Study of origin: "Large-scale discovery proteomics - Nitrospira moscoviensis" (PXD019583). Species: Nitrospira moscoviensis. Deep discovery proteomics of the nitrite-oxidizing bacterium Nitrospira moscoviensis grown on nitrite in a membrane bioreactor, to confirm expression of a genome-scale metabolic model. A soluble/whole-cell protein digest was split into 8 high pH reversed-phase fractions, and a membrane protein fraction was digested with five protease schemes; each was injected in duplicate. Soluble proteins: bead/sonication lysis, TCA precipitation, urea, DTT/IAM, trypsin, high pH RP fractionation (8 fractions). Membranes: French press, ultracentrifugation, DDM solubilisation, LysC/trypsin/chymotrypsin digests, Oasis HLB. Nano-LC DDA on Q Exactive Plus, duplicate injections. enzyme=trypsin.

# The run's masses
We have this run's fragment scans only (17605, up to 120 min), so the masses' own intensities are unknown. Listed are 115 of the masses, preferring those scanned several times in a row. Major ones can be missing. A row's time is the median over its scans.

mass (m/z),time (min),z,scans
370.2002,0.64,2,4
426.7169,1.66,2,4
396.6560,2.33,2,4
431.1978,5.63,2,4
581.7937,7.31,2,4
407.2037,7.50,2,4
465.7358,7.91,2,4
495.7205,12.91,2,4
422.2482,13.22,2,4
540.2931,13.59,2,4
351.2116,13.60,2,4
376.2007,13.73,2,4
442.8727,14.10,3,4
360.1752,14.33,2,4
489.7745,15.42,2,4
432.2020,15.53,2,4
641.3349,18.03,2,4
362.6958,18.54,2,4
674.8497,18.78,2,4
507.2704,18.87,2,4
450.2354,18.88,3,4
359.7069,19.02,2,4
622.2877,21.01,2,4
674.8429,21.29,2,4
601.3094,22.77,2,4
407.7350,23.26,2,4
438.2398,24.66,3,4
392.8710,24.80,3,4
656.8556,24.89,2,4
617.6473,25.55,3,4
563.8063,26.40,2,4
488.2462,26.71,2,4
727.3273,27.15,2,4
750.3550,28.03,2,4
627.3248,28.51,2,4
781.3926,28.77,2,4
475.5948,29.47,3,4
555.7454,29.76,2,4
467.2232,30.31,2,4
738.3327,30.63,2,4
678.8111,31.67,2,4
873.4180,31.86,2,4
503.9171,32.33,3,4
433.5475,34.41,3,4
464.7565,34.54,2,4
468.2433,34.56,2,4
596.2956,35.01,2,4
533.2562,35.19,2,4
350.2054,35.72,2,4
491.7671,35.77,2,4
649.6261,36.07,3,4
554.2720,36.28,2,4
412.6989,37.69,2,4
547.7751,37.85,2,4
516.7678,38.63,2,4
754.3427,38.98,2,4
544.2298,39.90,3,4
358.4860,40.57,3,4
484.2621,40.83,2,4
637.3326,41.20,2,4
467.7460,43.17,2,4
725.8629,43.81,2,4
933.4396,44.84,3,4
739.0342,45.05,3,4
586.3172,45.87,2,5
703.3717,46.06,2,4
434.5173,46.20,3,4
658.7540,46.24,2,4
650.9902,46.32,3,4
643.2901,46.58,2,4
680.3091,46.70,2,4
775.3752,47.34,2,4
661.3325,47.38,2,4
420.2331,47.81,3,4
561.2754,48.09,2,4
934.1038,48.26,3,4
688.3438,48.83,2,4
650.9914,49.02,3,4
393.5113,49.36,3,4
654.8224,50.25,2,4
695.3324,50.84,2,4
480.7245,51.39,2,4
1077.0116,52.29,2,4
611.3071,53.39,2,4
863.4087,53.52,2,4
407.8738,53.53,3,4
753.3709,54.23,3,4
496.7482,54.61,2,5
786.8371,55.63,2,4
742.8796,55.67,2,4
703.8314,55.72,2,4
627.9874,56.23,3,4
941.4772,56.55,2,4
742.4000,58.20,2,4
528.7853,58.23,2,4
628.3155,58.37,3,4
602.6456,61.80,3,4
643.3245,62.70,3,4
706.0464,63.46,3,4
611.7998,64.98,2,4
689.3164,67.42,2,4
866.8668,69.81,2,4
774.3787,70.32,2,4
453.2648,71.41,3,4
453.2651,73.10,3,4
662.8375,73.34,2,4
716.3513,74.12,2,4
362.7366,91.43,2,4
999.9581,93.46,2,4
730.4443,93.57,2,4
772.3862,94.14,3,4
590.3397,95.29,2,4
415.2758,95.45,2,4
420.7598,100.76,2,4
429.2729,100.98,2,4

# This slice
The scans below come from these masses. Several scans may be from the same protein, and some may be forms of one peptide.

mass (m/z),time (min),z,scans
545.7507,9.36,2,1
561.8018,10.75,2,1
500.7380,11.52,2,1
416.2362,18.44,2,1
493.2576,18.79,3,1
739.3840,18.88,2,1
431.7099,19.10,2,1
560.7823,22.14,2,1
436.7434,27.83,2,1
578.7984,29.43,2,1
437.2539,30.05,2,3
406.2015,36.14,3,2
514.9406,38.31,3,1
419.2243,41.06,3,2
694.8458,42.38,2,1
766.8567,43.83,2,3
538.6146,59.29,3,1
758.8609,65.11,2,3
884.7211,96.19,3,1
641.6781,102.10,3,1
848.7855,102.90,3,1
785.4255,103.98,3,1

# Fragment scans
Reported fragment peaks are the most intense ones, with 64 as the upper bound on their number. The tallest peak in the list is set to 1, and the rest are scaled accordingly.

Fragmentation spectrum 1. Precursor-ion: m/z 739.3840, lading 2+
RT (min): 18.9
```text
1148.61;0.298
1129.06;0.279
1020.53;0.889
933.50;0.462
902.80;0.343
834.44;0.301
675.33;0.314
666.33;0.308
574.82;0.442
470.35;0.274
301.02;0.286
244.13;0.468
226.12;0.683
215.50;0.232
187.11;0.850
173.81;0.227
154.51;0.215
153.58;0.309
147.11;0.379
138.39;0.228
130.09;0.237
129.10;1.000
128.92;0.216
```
Fragment annotation:
147.11 → y1+ +K
834.44 → y7+
933.50 → y8+ +V
1020.53 → y9+ +S
574.82 → y10++ +K
666.33 → b12++
129.10 → y1-H2O+
130.09 → y1-NH3+
187.11 → a2+
244.13 → internal-DK
ID: DVDKSVYRPEAAK (good, 90%)
From: Dienelactone hydrolase-like enzyme (NITMOv2_1414, A0A0K2GA41)

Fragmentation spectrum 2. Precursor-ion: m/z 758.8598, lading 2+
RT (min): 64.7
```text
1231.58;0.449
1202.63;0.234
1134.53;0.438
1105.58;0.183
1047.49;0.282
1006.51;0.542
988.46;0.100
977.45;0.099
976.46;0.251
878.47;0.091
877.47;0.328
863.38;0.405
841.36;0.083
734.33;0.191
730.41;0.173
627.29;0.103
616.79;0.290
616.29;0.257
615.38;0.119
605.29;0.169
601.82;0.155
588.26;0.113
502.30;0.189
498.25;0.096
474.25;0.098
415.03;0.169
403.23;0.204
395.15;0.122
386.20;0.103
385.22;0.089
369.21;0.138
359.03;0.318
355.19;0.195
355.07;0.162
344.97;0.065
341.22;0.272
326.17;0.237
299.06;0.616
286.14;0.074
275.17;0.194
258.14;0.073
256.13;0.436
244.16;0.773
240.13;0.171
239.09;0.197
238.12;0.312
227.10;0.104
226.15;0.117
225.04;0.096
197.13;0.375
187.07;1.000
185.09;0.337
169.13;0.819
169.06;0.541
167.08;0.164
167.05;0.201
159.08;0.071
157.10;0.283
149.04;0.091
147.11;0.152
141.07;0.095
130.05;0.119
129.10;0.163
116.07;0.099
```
Fragment annotation:
147.11 → y1+ +K
244.16 → y2+ +P
474.25 → y4+ +TE
605.29 → y5+ +M
734.33 → y6+ +E
863.38 → y7+ +E
976.46 → y8+ +I
1047.49 → y9+ +A
1134.53 → y10+ +S
1231.58 → y11+ +P
616.29 → y11++
187.07 → b2+ +EG
286.14 → b3+ +V
129.10 → y1-H2O+
226.15 → y2-H2O+
355.19 → y3-H2O+
169.06 → b2-H2O+
159.08 → a2+
258.14 → a3+
238.12 → internal-PSA-H2O
256.13 → internal-PSA
369.21 → internal-PSAI
498.25 → internal-PSAIE
627.29 → internal-PSAIEE
616.79 → y11++ isotope
ID: EGVPSAIEEMTEPK (firm, 99%)
From: NAD-dependent aldehyde dehydrogenase (NITMOv2_4299, A0A0K2GIB6)
Looks chimeric with: EGEPVEFDIVQGAK (2+, m/z 759.38): y3+ 275.17, y5+ 502.30, y6+ 615.38, y8+ 877.47, y9+ 1006.51, y10+ 1105.58, y11+ 1202.63

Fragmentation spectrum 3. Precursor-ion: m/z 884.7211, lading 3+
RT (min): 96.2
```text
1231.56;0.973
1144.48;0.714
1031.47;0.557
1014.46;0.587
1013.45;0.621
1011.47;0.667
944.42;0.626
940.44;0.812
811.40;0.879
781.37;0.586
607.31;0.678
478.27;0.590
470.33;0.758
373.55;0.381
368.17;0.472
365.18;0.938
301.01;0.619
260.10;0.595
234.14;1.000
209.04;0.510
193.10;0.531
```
Fragment annotation:
234.14 → y2+ +SK
365.18 → y3+ +M
478.27 → y4+ +L
607.31 → y5+ +E
811.40 → y7+ +GF
940.44 → y8+ +E
1011.47 → y9+ +A
1231.56 → y11+ +GY
368.17 → b3+ +MVH
781.37 → b7+
944.42 → b8+ +Y
1031.47 → b9+ +S
1144.48 → b20++
1013.45 → b9-H2O+
260.10 → internal-MQ
ID: MVHNGIEYSMMQGYAEGFELMSK (firm, 99%)
From: 6-phosphogluconate dehydrogenase (Decarboxylating) (gnd, A0A0K2GAZ1)

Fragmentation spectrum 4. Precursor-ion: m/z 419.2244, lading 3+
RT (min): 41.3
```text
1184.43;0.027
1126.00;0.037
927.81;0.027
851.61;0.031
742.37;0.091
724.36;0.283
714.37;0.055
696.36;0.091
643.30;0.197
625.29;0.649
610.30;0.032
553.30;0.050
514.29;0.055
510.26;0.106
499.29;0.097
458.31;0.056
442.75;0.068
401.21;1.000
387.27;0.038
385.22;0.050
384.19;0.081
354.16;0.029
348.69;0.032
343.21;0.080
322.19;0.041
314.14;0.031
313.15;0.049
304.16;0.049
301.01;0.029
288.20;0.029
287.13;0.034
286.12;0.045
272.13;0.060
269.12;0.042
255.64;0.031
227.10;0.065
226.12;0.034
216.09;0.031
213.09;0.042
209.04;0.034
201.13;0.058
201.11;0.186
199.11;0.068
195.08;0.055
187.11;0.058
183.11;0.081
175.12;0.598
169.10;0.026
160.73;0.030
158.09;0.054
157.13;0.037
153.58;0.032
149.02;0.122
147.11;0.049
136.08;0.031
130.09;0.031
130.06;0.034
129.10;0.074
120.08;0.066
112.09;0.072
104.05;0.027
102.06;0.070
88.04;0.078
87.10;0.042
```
Fragment annotation:
175.12 → y1+ +R
304.16 → y2+ +E
401.21 → y3+ +P
201.11 → y3++
514.29 → y4+ +I
442.75 → y7++ +RDV
499.29 → y8++ +L
643.30 → b5+
742.37 → b6+ +V
158.09 → y1-NH3+
287.13 → y2-NH3+
384.19 → y3-NH3+
354.16 → b3-H2O+
510.26 → b4-H2O+
255.64 → b4-H2O++
625.29 → b5-H2O+
313.15 → b5-H2O++
724.36 → b6-H2O+
102.06 → a1+
714.37 → a6+
199.11 → internal-PE-CO
227.10 → internal-PE
272.13 → internal-RD
385.22 → internal-LRD
88.04 → immonium D
112.09 → immonium R-NH3
ID: EELRDVIPER (firm, 99%)
From: 1-deoxy-D-xylulose 5-phosphate reductoisomerase (dxr, A0A0K2GA35)

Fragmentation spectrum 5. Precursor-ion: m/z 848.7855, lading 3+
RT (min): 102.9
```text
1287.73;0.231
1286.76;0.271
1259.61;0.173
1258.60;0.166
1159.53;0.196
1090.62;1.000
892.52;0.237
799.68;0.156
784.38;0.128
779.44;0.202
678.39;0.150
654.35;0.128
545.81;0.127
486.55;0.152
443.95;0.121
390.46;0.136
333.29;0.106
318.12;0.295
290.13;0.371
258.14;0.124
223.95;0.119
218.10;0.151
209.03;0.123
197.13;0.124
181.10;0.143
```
Fragment annotation:
678.39 → y6+
779.44 → y7+ +T
892.52 → y8+ +L
1090.62 → y10+ +PT
545.81 → y10++
1286.76 → y12+ +PV
318.12 → b2+ +WM
1159.53 → b10+
1258.60 → b11+ +V
290.13 → a2+
197.13 → internal-VP
1259.61 → b11+ isotope
ID: WMIADAIDKDVPVPTLTAALFTR (good, 90%)
From: 6-phosphogluconate dehydrogenase (Decarboxylating) (gnd, A0A0K2GAZ1)

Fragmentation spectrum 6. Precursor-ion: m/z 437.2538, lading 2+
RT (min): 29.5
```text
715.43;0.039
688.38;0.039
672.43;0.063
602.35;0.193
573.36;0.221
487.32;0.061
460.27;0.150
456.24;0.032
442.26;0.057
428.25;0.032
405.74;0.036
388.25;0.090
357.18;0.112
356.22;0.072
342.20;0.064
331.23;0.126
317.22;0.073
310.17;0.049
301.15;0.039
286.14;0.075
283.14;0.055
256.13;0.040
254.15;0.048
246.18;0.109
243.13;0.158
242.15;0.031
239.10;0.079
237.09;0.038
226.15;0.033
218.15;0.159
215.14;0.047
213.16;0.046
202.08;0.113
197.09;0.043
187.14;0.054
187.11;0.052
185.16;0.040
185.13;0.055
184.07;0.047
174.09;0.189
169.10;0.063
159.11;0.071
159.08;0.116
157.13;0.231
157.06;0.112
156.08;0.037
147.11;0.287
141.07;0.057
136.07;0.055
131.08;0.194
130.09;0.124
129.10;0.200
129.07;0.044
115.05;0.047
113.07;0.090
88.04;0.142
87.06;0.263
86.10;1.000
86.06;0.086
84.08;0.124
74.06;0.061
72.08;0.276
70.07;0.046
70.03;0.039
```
Fragment annotation:
147.11 → y1+ +K
218.15 → y2+ +A
331.23 → y3+ +L
460.27 → y4+ +E
573.36 → y5+ +I
672.43 → y6+ +V
202.08 → b2+ +NS
301.15 → b3+ +V
129.10 → y1-H2O+
130.09 → y1-NH3+
442.26 → y4-H2O+
184.07 → b2-H2O+
283.14 → b3-H2O+
87.06 → a1+
174.09 → a2+
428.25 → precursor-H2O++
157.13 → internal-LA-CO
159.11 → internal-SV-CO
169.10 → internal-SV-H2O
185.13 → internal-LA
185.16 → internal-VI-CO
187.11 → internal-SV
213.16 → internal-VI
215.14 → internal-IE-CO
243.13 → internal-IE
342.20 → internal-VIE
356.22 → internal-IEL
72.08 → immonium V
84.08 → immonium K-NH3
86.10 → immonium L/I
ID: NSVIELAK (firm, 99%)
From: Branched-chain-amino-acid aminotransferase (ilvE, A0A0K2GA12)

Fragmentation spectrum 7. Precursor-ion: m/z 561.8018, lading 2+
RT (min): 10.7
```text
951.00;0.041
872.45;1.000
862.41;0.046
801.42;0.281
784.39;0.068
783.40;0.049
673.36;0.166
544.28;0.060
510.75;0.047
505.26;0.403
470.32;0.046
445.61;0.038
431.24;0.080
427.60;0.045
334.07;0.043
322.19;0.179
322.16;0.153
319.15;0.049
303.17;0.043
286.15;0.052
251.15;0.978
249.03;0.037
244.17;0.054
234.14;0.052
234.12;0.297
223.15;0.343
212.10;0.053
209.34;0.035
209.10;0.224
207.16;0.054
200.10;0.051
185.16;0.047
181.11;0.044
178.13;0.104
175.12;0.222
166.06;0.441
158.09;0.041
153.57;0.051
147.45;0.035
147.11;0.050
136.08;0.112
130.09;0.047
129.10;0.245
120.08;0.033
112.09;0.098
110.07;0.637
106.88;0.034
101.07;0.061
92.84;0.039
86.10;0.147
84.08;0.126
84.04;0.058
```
Fragment annotation:
175.12 → y1+ +R
303.17 → y2+ +Q
431.24 → y3+ +Q
673.36 → y5+ +IE
801.42 → y6+ +Q
872.45 → y7+ +A
505.26 → y8++ +H
251.15 → b2+ +LH
158.09 → y1-NH3+
286.15 → y2-NH3+
784.39 → y6-NH3+
223.15 → a2+
181.11 → internal-HA-CO
200.10 → internal-AQ
209.10 → internal-HA
84.04 → immonium E-H2O
86.10 → immonium L/I
101.07 → immonium Q
110.07 → immonium H
112.09 → immonium R-NH3
ID: LHAQIEQQR (firm, 99%)
From: Uncharacterized protein (NITMOv2_3056, A0A0K2GES9)

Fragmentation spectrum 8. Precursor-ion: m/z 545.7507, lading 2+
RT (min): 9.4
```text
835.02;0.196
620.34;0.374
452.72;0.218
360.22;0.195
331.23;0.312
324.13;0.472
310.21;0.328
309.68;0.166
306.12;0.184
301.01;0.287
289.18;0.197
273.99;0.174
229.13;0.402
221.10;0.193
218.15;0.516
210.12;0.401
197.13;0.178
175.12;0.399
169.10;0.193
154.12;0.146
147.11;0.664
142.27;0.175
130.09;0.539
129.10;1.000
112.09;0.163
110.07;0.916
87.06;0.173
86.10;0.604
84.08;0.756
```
Fragment annotation:
147.11 → y1+ +K
360.22 → y4+ +GGV
620.34 → y6+ +PY
452.72 → y8++ +HM[Oxidation]
324.13 → b3+ +ADH
129.10 → y1-H2O+
130.09 → y1-NH3+
306.12 → b3-H2O+
84.08 → immonium K-NH3
110.07 → immonium H
ID: ADHM[Oxidation]PYGGVK (firm, 99%)
From: NAD-dependent aldehyde dehydrogenase (NITMOv2_4299, A0A0K2GIB6)

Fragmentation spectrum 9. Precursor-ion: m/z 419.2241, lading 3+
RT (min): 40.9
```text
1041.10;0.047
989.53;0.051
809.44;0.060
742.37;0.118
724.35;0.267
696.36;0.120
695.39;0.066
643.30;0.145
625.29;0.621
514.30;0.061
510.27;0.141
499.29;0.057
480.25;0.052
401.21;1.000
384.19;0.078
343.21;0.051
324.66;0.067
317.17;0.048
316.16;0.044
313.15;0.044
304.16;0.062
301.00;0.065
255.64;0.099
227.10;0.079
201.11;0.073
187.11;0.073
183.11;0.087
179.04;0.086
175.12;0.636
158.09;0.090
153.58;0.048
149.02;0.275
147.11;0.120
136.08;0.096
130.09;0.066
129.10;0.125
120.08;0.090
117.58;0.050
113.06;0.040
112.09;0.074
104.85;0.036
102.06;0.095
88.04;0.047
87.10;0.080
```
Same precursor as scan 4 and at about the same time. Shared peaks include scan 4's b5+, b6+, y1+, y2+, y3+, y3++, y4+ and y8++.
Fragment annotation:
175.12 → y1+ +R
304.16 → y2+ +E
401.21 → y3+ +P
201.11 → y3++
514.30 → y4+ +I
499.29 → y8++
643.30 → b5+
742.37 → b6+ +V
158.09 → y1-NH3+
384.19 → y3-NH3+
510.27 → b4-H2O+
255.64 → b4-H2O++
625.29 → b5-H2O+
313.15 → b5-H2O++
724.35 → b6-H2O+
102.06 → a1+
227.10 → internal-PE
88.04 → immonium D
112.09 → immonium R-NH3
ID: EELRDVIPER (firm, 99%)
From: 1-deoxy-D-xylulose 5-phosphate reductoisomerase (dxr, A0A0K2GA35)

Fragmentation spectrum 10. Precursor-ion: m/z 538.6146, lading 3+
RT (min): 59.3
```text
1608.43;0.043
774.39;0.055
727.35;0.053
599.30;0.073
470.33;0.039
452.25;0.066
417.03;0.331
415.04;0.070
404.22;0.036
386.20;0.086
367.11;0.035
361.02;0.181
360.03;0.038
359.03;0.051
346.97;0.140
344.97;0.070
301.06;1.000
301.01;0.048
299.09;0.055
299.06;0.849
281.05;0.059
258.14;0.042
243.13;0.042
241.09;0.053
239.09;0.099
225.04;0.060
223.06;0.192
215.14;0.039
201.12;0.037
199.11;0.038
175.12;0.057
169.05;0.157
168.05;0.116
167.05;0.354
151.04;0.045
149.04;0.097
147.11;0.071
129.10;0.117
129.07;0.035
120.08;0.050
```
Fragment annotation:
147.11 → y1+ +K
404.22 → y3+ +EQ
774.39 → y6+ +EQI
199.11 → b2+ +TP
599.30 → b6+
727.35 → b7+ +Q
129.10 → y1-H2O+
258.14 → y2-NH3+
386.20 → y3-H2O+
452.25 → b5-H2O+
ID: TPISAEQLEQIEQK (good, 90%)
From: AMP nucleosidase (NITMOv2_4287, A0A0K2GIH1)

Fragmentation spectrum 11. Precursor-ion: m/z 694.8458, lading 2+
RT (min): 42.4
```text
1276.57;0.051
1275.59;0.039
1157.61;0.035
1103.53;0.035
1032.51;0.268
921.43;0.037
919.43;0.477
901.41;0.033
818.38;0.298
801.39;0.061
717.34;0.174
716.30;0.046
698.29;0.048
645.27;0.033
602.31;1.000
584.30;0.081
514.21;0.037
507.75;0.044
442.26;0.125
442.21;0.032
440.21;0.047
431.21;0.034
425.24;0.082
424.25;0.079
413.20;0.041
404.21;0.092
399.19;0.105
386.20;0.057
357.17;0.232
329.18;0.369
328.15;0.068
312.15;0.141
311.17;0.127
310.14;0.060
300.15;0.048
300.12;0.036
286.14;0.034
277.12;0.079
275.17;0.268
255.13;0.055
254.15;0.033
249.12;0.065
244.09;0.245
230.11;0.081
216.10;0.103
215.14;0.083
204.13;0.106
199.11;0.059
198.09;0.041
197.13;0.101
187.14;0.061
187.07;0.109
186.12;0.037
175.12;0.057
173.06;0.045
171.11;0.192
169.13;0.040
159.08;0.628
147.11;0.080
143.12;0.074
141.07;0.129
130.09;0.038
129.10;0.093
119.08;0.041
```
Fragment annotation:
147.11 → y1+ +K
204.13 → y2+ +G
275.17 → y3+ +A
404.21 → y4+ +E
602.31 → y6+ +PT
717.34 → y7+ +D
818.38 → y8+ +T
919.43 → y9+ +T
1032.51 → y10+ +L
171.11 → b2+ +LG
286.14 → b3+ +N[Deamidated]
357.17 → b4+ +A
129.10 → y1-H2O+
130.09 → y1-NH3+
186.12 → y2-H2O+
386.20 → y4-H2O+
584.30 → y6-H2O+
901.41 → y9-H2O+
507.75 → y10-H2O++
143.12 → a2+
329.18 → a4+
159.08 → internal-N[Deamidated]A-CO
173.06 → internal-GN[Deamidated]
187.07 → internal-N[Deamidated]A
187.14 → internal-LT-CO
197.13 → internal-LT-H2O
199.11 → internal-PT
215.14 → internal-LT
244.09 → internal-GN[Deamidated]A
300.15 → internal-N[Deamidated]AL
310.14 → internal-PTE-H2O
328.15 → internal-PTE
399.19 → internal-PTEA
431.21 → internal-LTTD
ID: LGN[Deamidated]ALTTDPTEAGK (firm, 99%)
From: Dienelactone hydrolase-like enzyme (NITMOv2_1414, A0A0K2GA41)

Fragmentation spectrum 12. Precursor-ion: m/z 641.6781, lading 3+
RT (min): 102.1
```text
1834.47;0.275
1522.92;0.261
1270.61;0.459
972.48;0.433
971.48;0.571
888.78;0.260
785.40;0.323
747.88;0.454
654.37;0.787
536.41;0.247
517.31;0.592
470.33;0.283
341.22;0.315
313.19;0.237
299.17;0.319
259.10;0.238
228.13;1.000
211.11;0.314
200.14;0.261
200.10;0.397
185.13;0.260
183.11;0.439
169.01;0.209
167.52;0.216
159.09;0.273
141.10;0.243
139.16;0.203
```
Fragment annotation:
517.31 → y5+
654.37 → y6+ +H
785.40 → y7+ +M
971.48 → y8+ +W
1270.61 → y11+ +ADL
228.13 → b2+ +LN
341.22 → b3+ +L
747.88 → y13-NH3++
211.11 → b2-NH3+
200.14 → a2+
185.13 → internal-LA
200.10 → internal-AQ
299.17 → internal-NLA
313.19 → internal-LAQ
159.09 → immonium W
ID: LNLAQIADLWMHGSVVR (good, 90%)
From: 6-phosphogluconate dehydrogenase (Decarboxylating) (gnd, A0A0K2GAZ1)

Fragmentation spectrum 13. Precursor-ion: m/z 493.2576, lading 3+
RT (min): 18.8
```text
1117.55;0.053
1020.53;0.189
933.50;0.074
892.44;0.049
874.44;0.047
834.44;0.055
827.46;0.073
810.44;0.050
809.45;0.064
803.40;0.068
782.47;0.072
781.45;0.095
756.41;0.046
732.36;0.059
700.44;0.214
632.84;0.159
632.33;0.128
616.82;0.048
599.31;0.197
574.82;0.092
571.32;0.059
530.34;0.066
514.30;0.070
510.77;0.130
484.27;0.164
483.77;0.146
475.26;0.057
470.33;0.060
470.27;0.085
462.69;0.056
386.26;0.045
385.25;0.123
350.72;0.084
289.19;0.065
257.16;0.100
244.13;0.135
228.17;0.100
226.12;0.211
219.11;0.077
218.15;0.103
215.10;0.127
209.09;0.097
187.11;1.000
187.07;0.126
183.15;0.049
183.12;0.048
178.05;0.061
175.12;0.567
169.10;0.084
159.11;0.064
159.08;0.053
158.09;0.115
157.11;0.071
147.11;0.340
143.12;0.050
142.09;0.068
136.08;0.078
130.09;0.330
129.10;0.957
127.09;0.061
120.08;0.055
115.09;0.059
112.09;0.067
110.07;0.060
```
Same neutral mass as scan 1, at another charge and at about the same time. Shared peaks include that scan's y1+, y7+, y8+ and y10++.
Fragment annotation:
147.11 → y1+ +K
218.15 → y2+ +A
289.19 → y3+ +A
834.44 → y7+
933.50 → y8+ +V
510.77 → y9++ +S
574.82 → y10++ +K
632.33 → y11++ +D
215.10 → b2+ +DV
129.10 → y1-H2O+
130.09 → y1-NH3+
187.11 → a2+
112.09 → immonium R-NH3
136.08 → immonium Y
632.84 → y11++ isotope
ID: DVDKSVYRPEAAK (firm, 99%)
From: Dienelactone hydrolase-like enzyme (NITMOv2_1414, A0A0K2GA41)
Looks chimeric with: RALEEPIR (2+, m/z 492.28): y1+ 175.12, y3+ 385.25, b4+ 470.27, b5+ 599.31, b7+ 809.45, y7+ 827.46

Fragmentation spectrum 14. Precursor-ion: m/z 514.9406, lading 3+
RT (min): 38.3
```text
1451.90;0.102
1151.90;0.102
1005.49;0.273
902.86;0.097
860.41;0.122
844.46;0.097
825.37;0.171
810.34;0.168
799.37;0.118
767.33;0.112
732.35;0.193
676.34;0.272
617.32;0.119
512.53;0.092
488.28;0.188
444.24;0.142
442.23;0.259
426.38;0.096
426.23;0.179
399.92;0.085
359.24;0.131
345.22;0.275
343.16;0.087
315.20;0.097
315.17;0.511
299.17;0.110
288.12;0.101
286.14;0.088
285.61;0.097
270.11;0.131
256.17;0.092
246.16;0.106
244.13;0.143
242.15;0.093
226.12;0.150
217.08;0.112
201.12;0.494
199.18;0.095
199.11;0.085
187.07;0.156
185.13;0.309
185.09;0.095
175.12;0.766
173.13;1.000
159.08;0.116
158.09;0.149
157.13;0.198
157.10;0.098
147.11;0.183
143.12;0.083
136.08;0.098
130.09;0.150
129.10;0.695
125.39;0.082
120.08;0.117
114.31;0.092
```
Fragment annotation:
175.12 → y1+ +R
246.16 → y2+ +A
359.24 → y3+ +L
488.28 → y4+ +E
617.32 → y5+ +E
732.35 → y6+ +D
860.41 → y8+ +GA
158.09 → y1-NH3+
676.34 → b13-NH3++
ID: KLLQEAGADEELAR (firm, 99%)
From: Conserved exported protein (NITMOv2_1358, A0A0K2G9Y7)

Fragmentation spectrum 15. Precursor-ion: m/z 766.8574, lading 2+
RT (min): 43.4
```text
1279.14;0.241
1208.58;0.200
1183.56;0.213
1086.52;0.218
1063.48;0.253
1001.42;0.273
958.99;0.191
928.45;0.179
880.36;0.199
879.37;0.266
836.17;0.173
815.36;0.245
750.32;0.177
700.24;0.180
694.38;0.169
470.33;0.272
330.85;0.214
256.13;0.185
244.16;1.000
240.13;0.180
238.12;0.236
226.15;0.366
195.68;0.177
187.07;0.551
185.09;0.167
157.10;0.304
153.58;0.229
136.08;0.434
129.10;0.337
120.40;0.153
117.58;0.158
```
Against scan 2, the neutral mass is about 16.00 Da heavier. The peaks in common include scan 2's b2+ and y2+. Shifted by that mass: that scan's y6+ to 750.32, y7+ to 879.37, y9+ to 1063.48.
Fragment annotation:
244.16 → y2+ +PK
750.32 → y6+
879.37 → y7+ +E
1063.48 → y9+ +AI
187.07 → b2+ +EG
129.10 → y1-H2O+
226.15 → y2-H2O+
1086.52 → y10-CH4SO+
238.12 → internal-PSA-H2O
256.13 → internal-PSA
ID: EGVPSAIEEM[Oxidation]TEPK (good, 90%)
From: NAD-dependent aldehyde dehydrogenase (NITMOv2_4299, A0A0K2GIB6)

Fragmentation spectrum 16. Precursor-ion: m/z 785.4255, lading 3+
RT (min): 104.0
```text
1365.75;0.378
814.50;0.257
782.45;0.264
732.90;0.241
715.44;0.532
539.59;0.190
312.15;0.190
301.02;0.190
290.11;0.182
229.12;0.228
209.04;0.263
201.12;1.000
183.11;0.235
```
Fragment annotation:
715.44 → y6+
814.50 → y7+ +V
1365.75 → y12+
732.90 → y13++ +V
782.45 → y14++ +V
229.12 → b2+ +EV
312.15 → b3-H2O+
201.12 → a2+
ID: EVTSGGLFVVGDELHVILSNLR (good, 90%)
From: Uncharacterized protein (NITMOv2_4758, A0A0K2GKH1)

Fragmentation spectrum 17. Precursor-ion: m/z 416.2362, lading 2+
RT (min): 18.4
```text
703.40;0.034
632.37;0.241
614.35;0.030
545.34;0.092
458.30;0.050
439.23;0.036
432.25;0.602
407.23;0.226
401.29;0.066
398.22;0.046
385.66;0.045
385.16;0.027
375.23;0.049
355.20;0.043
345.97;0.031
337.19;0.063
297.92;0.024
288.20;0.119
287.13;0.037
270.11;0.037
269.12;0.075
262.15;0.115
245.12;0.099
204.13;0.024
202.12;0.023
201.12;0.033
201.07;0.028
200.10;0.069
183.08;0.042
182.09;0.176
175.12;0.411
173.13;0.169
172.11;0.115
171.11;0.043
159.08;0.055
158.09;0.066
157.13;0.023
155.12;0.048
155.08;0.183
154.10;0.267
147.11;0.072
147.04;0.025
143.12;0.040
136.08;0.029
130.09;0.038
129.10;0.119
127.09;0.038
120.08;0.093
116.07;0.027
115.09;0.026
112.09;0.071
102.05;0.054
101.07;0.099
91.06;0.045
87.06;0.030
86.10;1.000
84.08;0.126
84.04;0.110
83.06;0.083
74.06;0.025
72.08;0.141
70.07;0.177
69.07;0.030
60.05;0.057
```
Fragment annotation:
175.12 → y1+ +R
262.15 → y2+ +S
375.23 → y3+ +I
432.25 → y4+ +G
545.34 → y5+ +I
632.37 → y6+ +S
703.40 → y7+ +A
200.10 → b2+ +QA
287.13 → b3+ +S
158.09 → y1-NH3+
245.12 → y2-NH3+
614.35 → y6-H2O+
182.09 → b2-H2O+
183.08 → b2-NH3+
269.12 → b3-H2O+
270.11 → b3-NH3+
439.23 → b5-H2O+
101.07 → a1+
172.11 → a2+
407.23 → precursor-H2O++
143.12 → internal-IG-CO
159.08 → internal-AS
171.11 → internal-IG
173.13 → internal-SI-CO
201.12 → internal-SI
60.05 → immonium S
84.04 → immonium Q-NH3
86.10 → immonium L/I
112.09 → immonium R-NH3
ID: QASIGISR (firm, 99%)
From: Uncharacterized protein (NITMOv2_1737, A0A0K2GC16)

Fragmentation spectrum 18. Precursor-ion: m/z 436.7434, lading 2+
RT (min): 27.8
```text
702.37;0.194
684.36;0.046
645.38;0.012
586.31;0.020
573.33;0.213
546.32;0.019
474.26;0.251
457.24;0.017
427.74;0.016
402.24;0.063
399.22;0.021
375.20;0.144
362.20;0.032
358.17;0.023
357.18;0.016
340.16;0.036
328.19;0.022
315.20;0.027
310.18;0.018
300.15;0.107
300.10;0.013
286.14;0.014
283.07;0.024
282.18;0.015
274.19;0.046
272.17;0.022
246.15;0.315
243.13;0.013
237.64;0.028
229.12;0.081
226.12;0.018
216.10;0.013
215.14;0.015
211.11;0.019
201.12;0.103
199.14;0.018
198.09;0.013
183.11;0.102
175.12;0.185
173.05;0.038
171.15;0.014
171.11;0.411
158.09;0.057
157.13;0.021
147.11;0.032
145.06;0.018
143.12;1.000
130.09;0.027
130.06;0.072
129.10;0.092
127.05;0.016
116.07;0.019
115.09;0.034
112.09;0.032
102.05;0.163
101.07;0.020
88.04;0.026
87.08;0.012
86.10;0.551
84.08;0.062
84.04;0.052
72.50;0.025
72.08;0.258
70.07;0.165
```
Fragment annotation:
175.12 → y1+ +R
246.15 → y2+ +A
375.20 → y3+ +E
474.26 → y4+ +V
237.64 → y4++
573.33 → y5+ +V
702.37 → y6+ +E
171.11 → b2+ +GL
300.15 → b3+ +E
399.22 → b4+ +V
158.09 → y1-NH3+
357.18 → y3-H2O+
358.17 → y3-NH3+
457.24 → y4-NH3+
684.36 → y6-H2O+
143.12 → a2+
427.74 → precursor-H2O++
171.15 → internal-VV-CO
199.14 → internal-VV
201.12 → internal-EV-CO
211.11 → internal-EV-H2O
215.14 → internal-LE-CO
229.12 → internal-EV
243.13 → internal-LE
310.18 → internal-EVV-H2O
328.19 → internal-EVV
72.08 → immonium V
84.04 → immonium E-H2O
86.10 → immonium L/I
102.05 → immonium E
112.09 → immonium R-NH3
ID: GLEVVEAR (firm, 99%)
From: 1-deoxy-D-xylulose 5-phosphate reductoisomerase (dxr, A0A0K2GA35)

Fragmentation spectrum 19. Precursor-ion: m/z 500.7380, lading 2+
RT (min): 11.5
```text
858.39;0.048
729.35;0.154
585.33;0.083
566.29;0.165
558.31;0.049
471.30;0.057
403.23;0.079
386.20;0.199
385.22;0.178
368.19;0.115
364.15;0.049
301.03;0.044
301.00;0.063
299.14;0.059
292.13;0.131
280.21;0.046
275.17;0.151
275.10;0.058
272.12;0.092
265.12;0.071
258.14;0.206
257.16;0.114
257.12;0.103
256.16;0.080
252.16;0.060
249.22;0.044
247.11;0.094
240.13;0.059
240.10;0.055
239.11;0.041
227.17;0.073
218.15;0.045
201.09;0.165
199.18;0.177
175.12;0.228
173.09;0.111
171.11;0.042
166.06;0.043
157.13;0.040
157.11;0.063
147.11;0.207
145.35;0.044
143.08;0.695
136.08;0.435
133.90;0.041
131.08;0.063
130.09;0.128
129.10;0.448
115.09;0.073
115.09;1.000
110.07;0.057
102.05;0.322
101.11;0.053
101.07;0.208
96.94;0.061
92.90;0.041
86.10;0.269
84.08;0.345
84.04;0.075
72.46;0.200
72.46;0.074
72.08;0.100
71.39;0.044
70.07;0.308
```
Fragment annotation:
147.11 → y1+ +K
275.17 → y2+ +Q
403.23 → y3+ +Q
566.29 → y4+ +Y
729.35 → y5+ +Y
858.39 → y6+ +E
143.08 → b2+ +AA
272.12 → b3+ +E
129.10 → y1-H2O+
130.09 → y1-NH3+
257.16 → y2-H2O+
258.14 → y2-NH3+
385.22 → y3-H2O+
386.20 → y3-NH3+
115.09 → a2+
364.15 → internal-AEY
84.04 → immonium E-H2O
84.08 → immonium K-NH3
101.07 → immonium Q
101.11 → immonium K
102.05 → immonium E
136.08 → immonium Y
ID: AAEYYQQK (firm, 99%)
From: Uncharacterized protein (NITMOv2_1981, A0A0K2GBS0)

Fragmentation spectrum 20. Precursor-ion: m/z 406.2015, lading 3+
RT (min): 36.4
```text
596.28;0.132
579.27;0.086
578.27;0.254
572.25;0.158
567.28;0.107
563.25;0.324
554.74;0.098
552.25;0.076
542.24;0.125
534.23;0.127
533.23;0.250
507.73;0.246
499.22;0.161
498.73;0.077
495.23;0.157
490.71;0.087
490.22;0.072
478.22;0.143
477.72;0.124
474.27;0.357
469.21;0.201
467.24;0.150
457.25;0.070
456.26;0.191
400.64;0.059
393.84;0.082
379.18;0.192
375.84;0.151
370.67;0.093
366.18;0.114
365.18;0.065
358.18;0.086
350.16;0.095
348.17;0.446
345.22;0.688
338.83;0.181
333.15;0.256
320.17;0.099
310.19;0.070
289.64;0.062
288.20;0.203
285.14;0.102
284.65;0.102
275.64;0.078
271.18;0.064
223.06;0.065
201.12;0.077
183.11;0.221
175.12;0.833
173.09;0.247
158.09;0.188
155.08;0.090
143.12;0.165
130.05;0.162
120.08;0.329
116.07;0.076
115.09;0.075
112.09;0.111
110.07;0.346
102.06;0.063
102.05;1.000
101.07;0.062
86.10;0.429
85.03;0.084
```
Fragment annotation:
175.12 → y1+ +R
288.20 → y2+ +L
345.22 → y3+ +G
474.27 → y4+ +E
366.18 → b3+ +EVH
158.09 → y1-NH3+
271.18 → y2-NH3+
456.26 → y4-H2O+
348.17 → b3-H2O+
495.23 → b4-H2O+
596.28 → b5-H2O+
102.05 → a1+
201.12 → a2+
86.10 → immonium L/I
110.07 → immonium H
112.09 → immonium R-NH3
120.08 → immonium F
ID: EVHFTEEGLR (firm, 99%)
From: Glutathionylspermidine synthase pre-ATP-grasp-like domain-containing protein (NITMOv2_4077, A0A0K2GHR0)

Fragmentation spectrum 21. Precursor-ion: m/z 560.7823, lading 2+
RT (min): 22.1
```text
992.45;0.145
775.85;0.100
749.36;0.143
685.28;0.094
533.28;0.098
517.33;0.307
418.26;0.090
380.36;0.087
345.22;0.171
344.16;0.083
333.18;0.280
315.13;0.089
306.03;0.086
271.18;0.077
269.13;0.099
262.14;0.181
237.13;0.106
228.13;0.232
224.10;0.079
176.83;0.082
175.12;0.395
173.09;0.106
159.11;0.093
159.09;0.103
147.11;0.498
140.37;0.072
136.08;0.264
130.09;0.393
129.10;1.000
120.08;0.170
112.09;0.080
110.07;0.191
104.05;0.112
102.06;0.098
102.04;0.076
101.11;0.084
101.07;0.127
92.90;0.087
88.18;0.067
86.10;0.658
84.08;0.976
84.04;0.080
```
Fragment annotation:
147.11 → y1+ +K
418.26 → y4+ +GTI
533.28 → y5+ +D
749.36 → y7+ +TD
992.45 → y9+ +GW
129.10 → y1-H2O+
130.09 → y1-NH3+
685.28 → b6-H2O+
101.11 → a1+
84.08 → immonium K-NH3
86.10 → immonium L/I
159.09 → immonium W
ID: KGWTDDGTIK (firm, 99%)
From: Conserved exported protein (NITMOv2_1358, A0A0K2G9Y7)

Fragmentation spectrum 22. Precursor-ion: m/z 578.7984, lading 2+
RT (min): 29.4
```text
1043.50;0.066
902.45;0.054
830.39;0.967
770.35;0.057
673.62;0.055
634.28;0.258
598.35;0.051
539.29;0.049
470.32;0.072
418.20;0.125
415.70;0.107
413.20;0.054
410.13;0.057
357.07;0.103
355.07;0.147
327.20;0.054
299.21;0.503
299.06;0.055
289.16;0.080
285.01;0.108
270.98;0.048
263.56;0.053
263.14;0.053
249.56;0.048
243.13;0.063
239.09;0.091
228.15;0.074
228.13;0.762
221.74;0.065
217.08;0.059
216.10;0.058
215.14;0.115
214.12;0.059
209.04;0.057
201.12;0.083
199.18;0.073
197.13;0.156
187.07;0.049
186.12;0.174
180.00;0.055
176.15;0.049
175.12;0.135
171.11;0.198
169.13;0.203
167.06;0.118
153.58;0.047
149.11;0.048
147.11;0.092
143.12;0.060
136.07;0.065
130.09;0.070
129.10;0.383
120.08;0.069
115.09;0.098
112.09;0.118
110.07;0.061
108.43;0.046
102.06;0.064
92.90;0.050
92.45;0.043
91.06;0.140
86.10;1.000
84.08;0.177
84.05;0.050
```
Fragment annotation:
175.12 → y1+ +R
289.16 → y2+ +N
418.20 → y3+ +E
634.28 → y5+ +TD
830.39 → y7+ +PV
415.70 → y7++
1043.50 → y10+ +GGV
171.11 → b2+ +IG
228.13 → b3+ +G
327.20 → b4+ +V
143.12 → a2+
299.21 → a4+
169.13 → internal-VP-CO
197.13 → internal-VP
201.12 → internal-VT
214.12 → internal-GGV
217.08 → internal-TD
413.20 → internal-PVTD
86.10 → immonium L/I
102.06 → immonium E
112.09 → immonium R-NH3
ID: IGGVPVTDENR (firm, 99%)
From: Cyclic peptide transporter (NITMOv2_2461, A0A0K2GDD1)

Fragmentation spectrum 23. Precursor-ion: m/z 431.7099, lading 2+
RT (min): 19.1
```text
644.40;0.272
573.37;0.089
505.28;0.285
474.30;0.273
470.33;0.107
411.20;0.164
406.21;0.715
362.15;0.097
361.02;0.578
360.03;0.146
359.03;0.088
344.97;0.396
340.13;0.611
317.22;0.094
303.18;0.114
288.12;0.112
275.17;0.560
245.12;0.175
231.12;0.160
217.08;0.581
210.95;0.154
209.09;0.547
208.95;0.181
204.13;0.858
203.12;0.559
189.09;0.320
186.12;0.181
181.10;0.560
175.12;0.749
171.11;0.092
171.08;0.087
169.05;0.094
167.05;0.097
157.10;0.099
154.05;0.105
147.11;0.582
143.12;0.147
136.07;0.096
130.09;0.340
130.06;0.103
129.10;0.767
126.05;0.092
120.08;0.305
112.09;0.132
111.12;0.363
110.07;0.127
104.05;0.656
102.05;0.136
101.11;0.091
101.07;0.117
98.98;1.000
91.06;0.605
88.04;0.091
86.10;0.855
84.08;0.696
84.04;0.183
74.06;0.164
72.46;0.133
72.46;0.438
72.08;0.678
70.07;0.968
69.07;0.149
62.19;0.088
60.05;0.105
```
Fragment annotation:
147.11 → y1+ +K
204.13 → y2+ +G
275.17 → y3+ +A
406.21 → y4+ +M
505.28 → y5+ +V
129.10 → y1-H2O+
130.09 → y1-NH3+
186.12 → y2-H2O+
209.09 → b2-H2O+
340.13 → b3-H2O+
102.05 → a1+
362.15 → internal-MVM
70.07 → immonium P
72.08 → immonium V
84.04 → immonium E-H2O
84.08 → immonium K-NH3
101.11 → immonium K
104.05 → immonium M
ID: EPMVMAGK (firm, 99%)
From: 1-deoxy-D-xylulose 5-phosphate reductoisomerase (dxr, A0A0K2GA35)
Looks chimeric with: SEAVLVSR (2+, m/z 430.74): y1+ 175.12, b2+ 217.08, b3+ 288.12, y4+ 474.30, y5+ 573.37, y6+ 644.40

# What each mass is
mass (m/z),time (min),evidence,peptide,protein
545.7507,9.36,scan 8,ADHM[Oxidation]PYGGVK,NAD-dependent aldehyde dehydrogenase (A0A0K2GIB6)
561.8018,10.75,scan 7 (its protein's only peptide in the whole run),LHAQIEQQR,Uncharacterized protein (A0A0K2GES9) (rests on one peptide)
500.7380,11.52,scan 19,AAEYYQQK,Uncharacterized protein (A0A0K2GBS0)
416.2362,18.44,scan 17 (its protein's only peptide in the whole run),QASIGISR,Uncharacterized protein (A0A0K2GC16) (rests on one peptide)
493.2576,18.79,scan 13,DVDKSVYRPEAAK,Dienelactone hydrolase-like enzyme (A0A0K2GA41)
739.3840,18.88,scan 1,DVDKSVYRPEAAK,Dienelactone hydrolase-like enzyme (A0A0K2GA41)
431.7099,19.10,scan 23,EPMVMAGK,dxr
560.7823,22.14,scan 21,KGWTDDGTIK,Conserved exported protein (A0A0K2G9Y7)
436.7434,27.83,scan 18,GLEVVEAR,dxr
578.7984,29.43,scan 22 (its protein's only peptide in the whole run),IGGVPVTDENR,Cyclic peptide transporter (A0A0K2GDD1) (rests on one peptide)
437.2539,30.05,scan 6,NSVIELAK,ilvE
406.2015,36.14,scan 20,EVHFTEEGLR,Glutathionylspermidine synthase pre-ATP-grasp-like domain-containing protein (A0A0K2GHR0)
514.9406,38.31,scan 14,KLLQEAGADEELAR,Conserved exported protein (A0A0K2G9Y7)
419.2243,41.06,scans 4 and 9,EELRDVIPER,dxr
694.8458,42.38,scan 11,LGN[Deamidated]ALTTDPTEAGK,Dienelactone hydrolase-like enzyme (A0A0K2GA41)
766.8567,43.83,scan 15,EGVPSAIEEM[Oxidation]TEPK,NAD-dependent aldehyde dehydrogenase (A0A0K2GIB6)
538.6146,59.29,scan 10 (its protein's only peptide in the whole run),TPISAEQLEQIEQK,AMP nucleosidase (A0A0K2GIH1) (rests on one peptide)
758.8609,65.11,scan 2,EGVPSAIEEMTEPK,NAD-dependent aldehyde dehydrogenase (A0A0K2GIB6)
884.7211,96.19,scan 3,MVHNGIEYSMMQGYAEGFELMSK,gnd
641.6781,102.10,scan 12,LNLAQIADLWMHGSVVR,gnd
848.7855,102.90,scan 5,WMIADAIDKDVPVPTLTAALFTR,gnd
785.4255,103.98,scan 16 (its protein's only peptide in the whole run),EVTSGGLFVVGDELHVILSNLR,Uncharacterized protein (A0A0K2GKH1) (rests on one peptide)

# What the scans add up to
- Scans 1, 11 and 13: 2 peptides of Dienelactone hydrolase-like enzyme (NITMOv2_1414, A0A0K2GA41). These scans cover residues 72-85 and 208-220 of its 235 residues.
- Scans 2, 8 and 15: 2 peptides of NAD-dependent aldehyde dehydrogenase (NITMOv2_4299, A0A0K2GIB6). These scans cover residues 438-447 and 454-467 of its 480 residues.
- Scans 3, 5 and 12: 3 peptides of 6-phosphogluconate dehydrogenase (Decarboxylating) (gnd, A0A0K2GAZ1). These scans cover residues 172-194, 199-215 and 247-269 of its 297 residues.
- Scans 4, 9, 18 and 23: 3 peptides of 1-deoxy-D-xylulose 5-phosphate reductoisomerase (dxr, A0A0K2GA35). These scans cover residues 124-131, 184-193 and 217-224 of its 386 residues.
- Scans 14 and 21: 2 peptides of Conserved exported protein (NITMOv2_1358, A0A0K2G9Y7). These scans cover residues 134-147 and 223-232 of its 345 residues.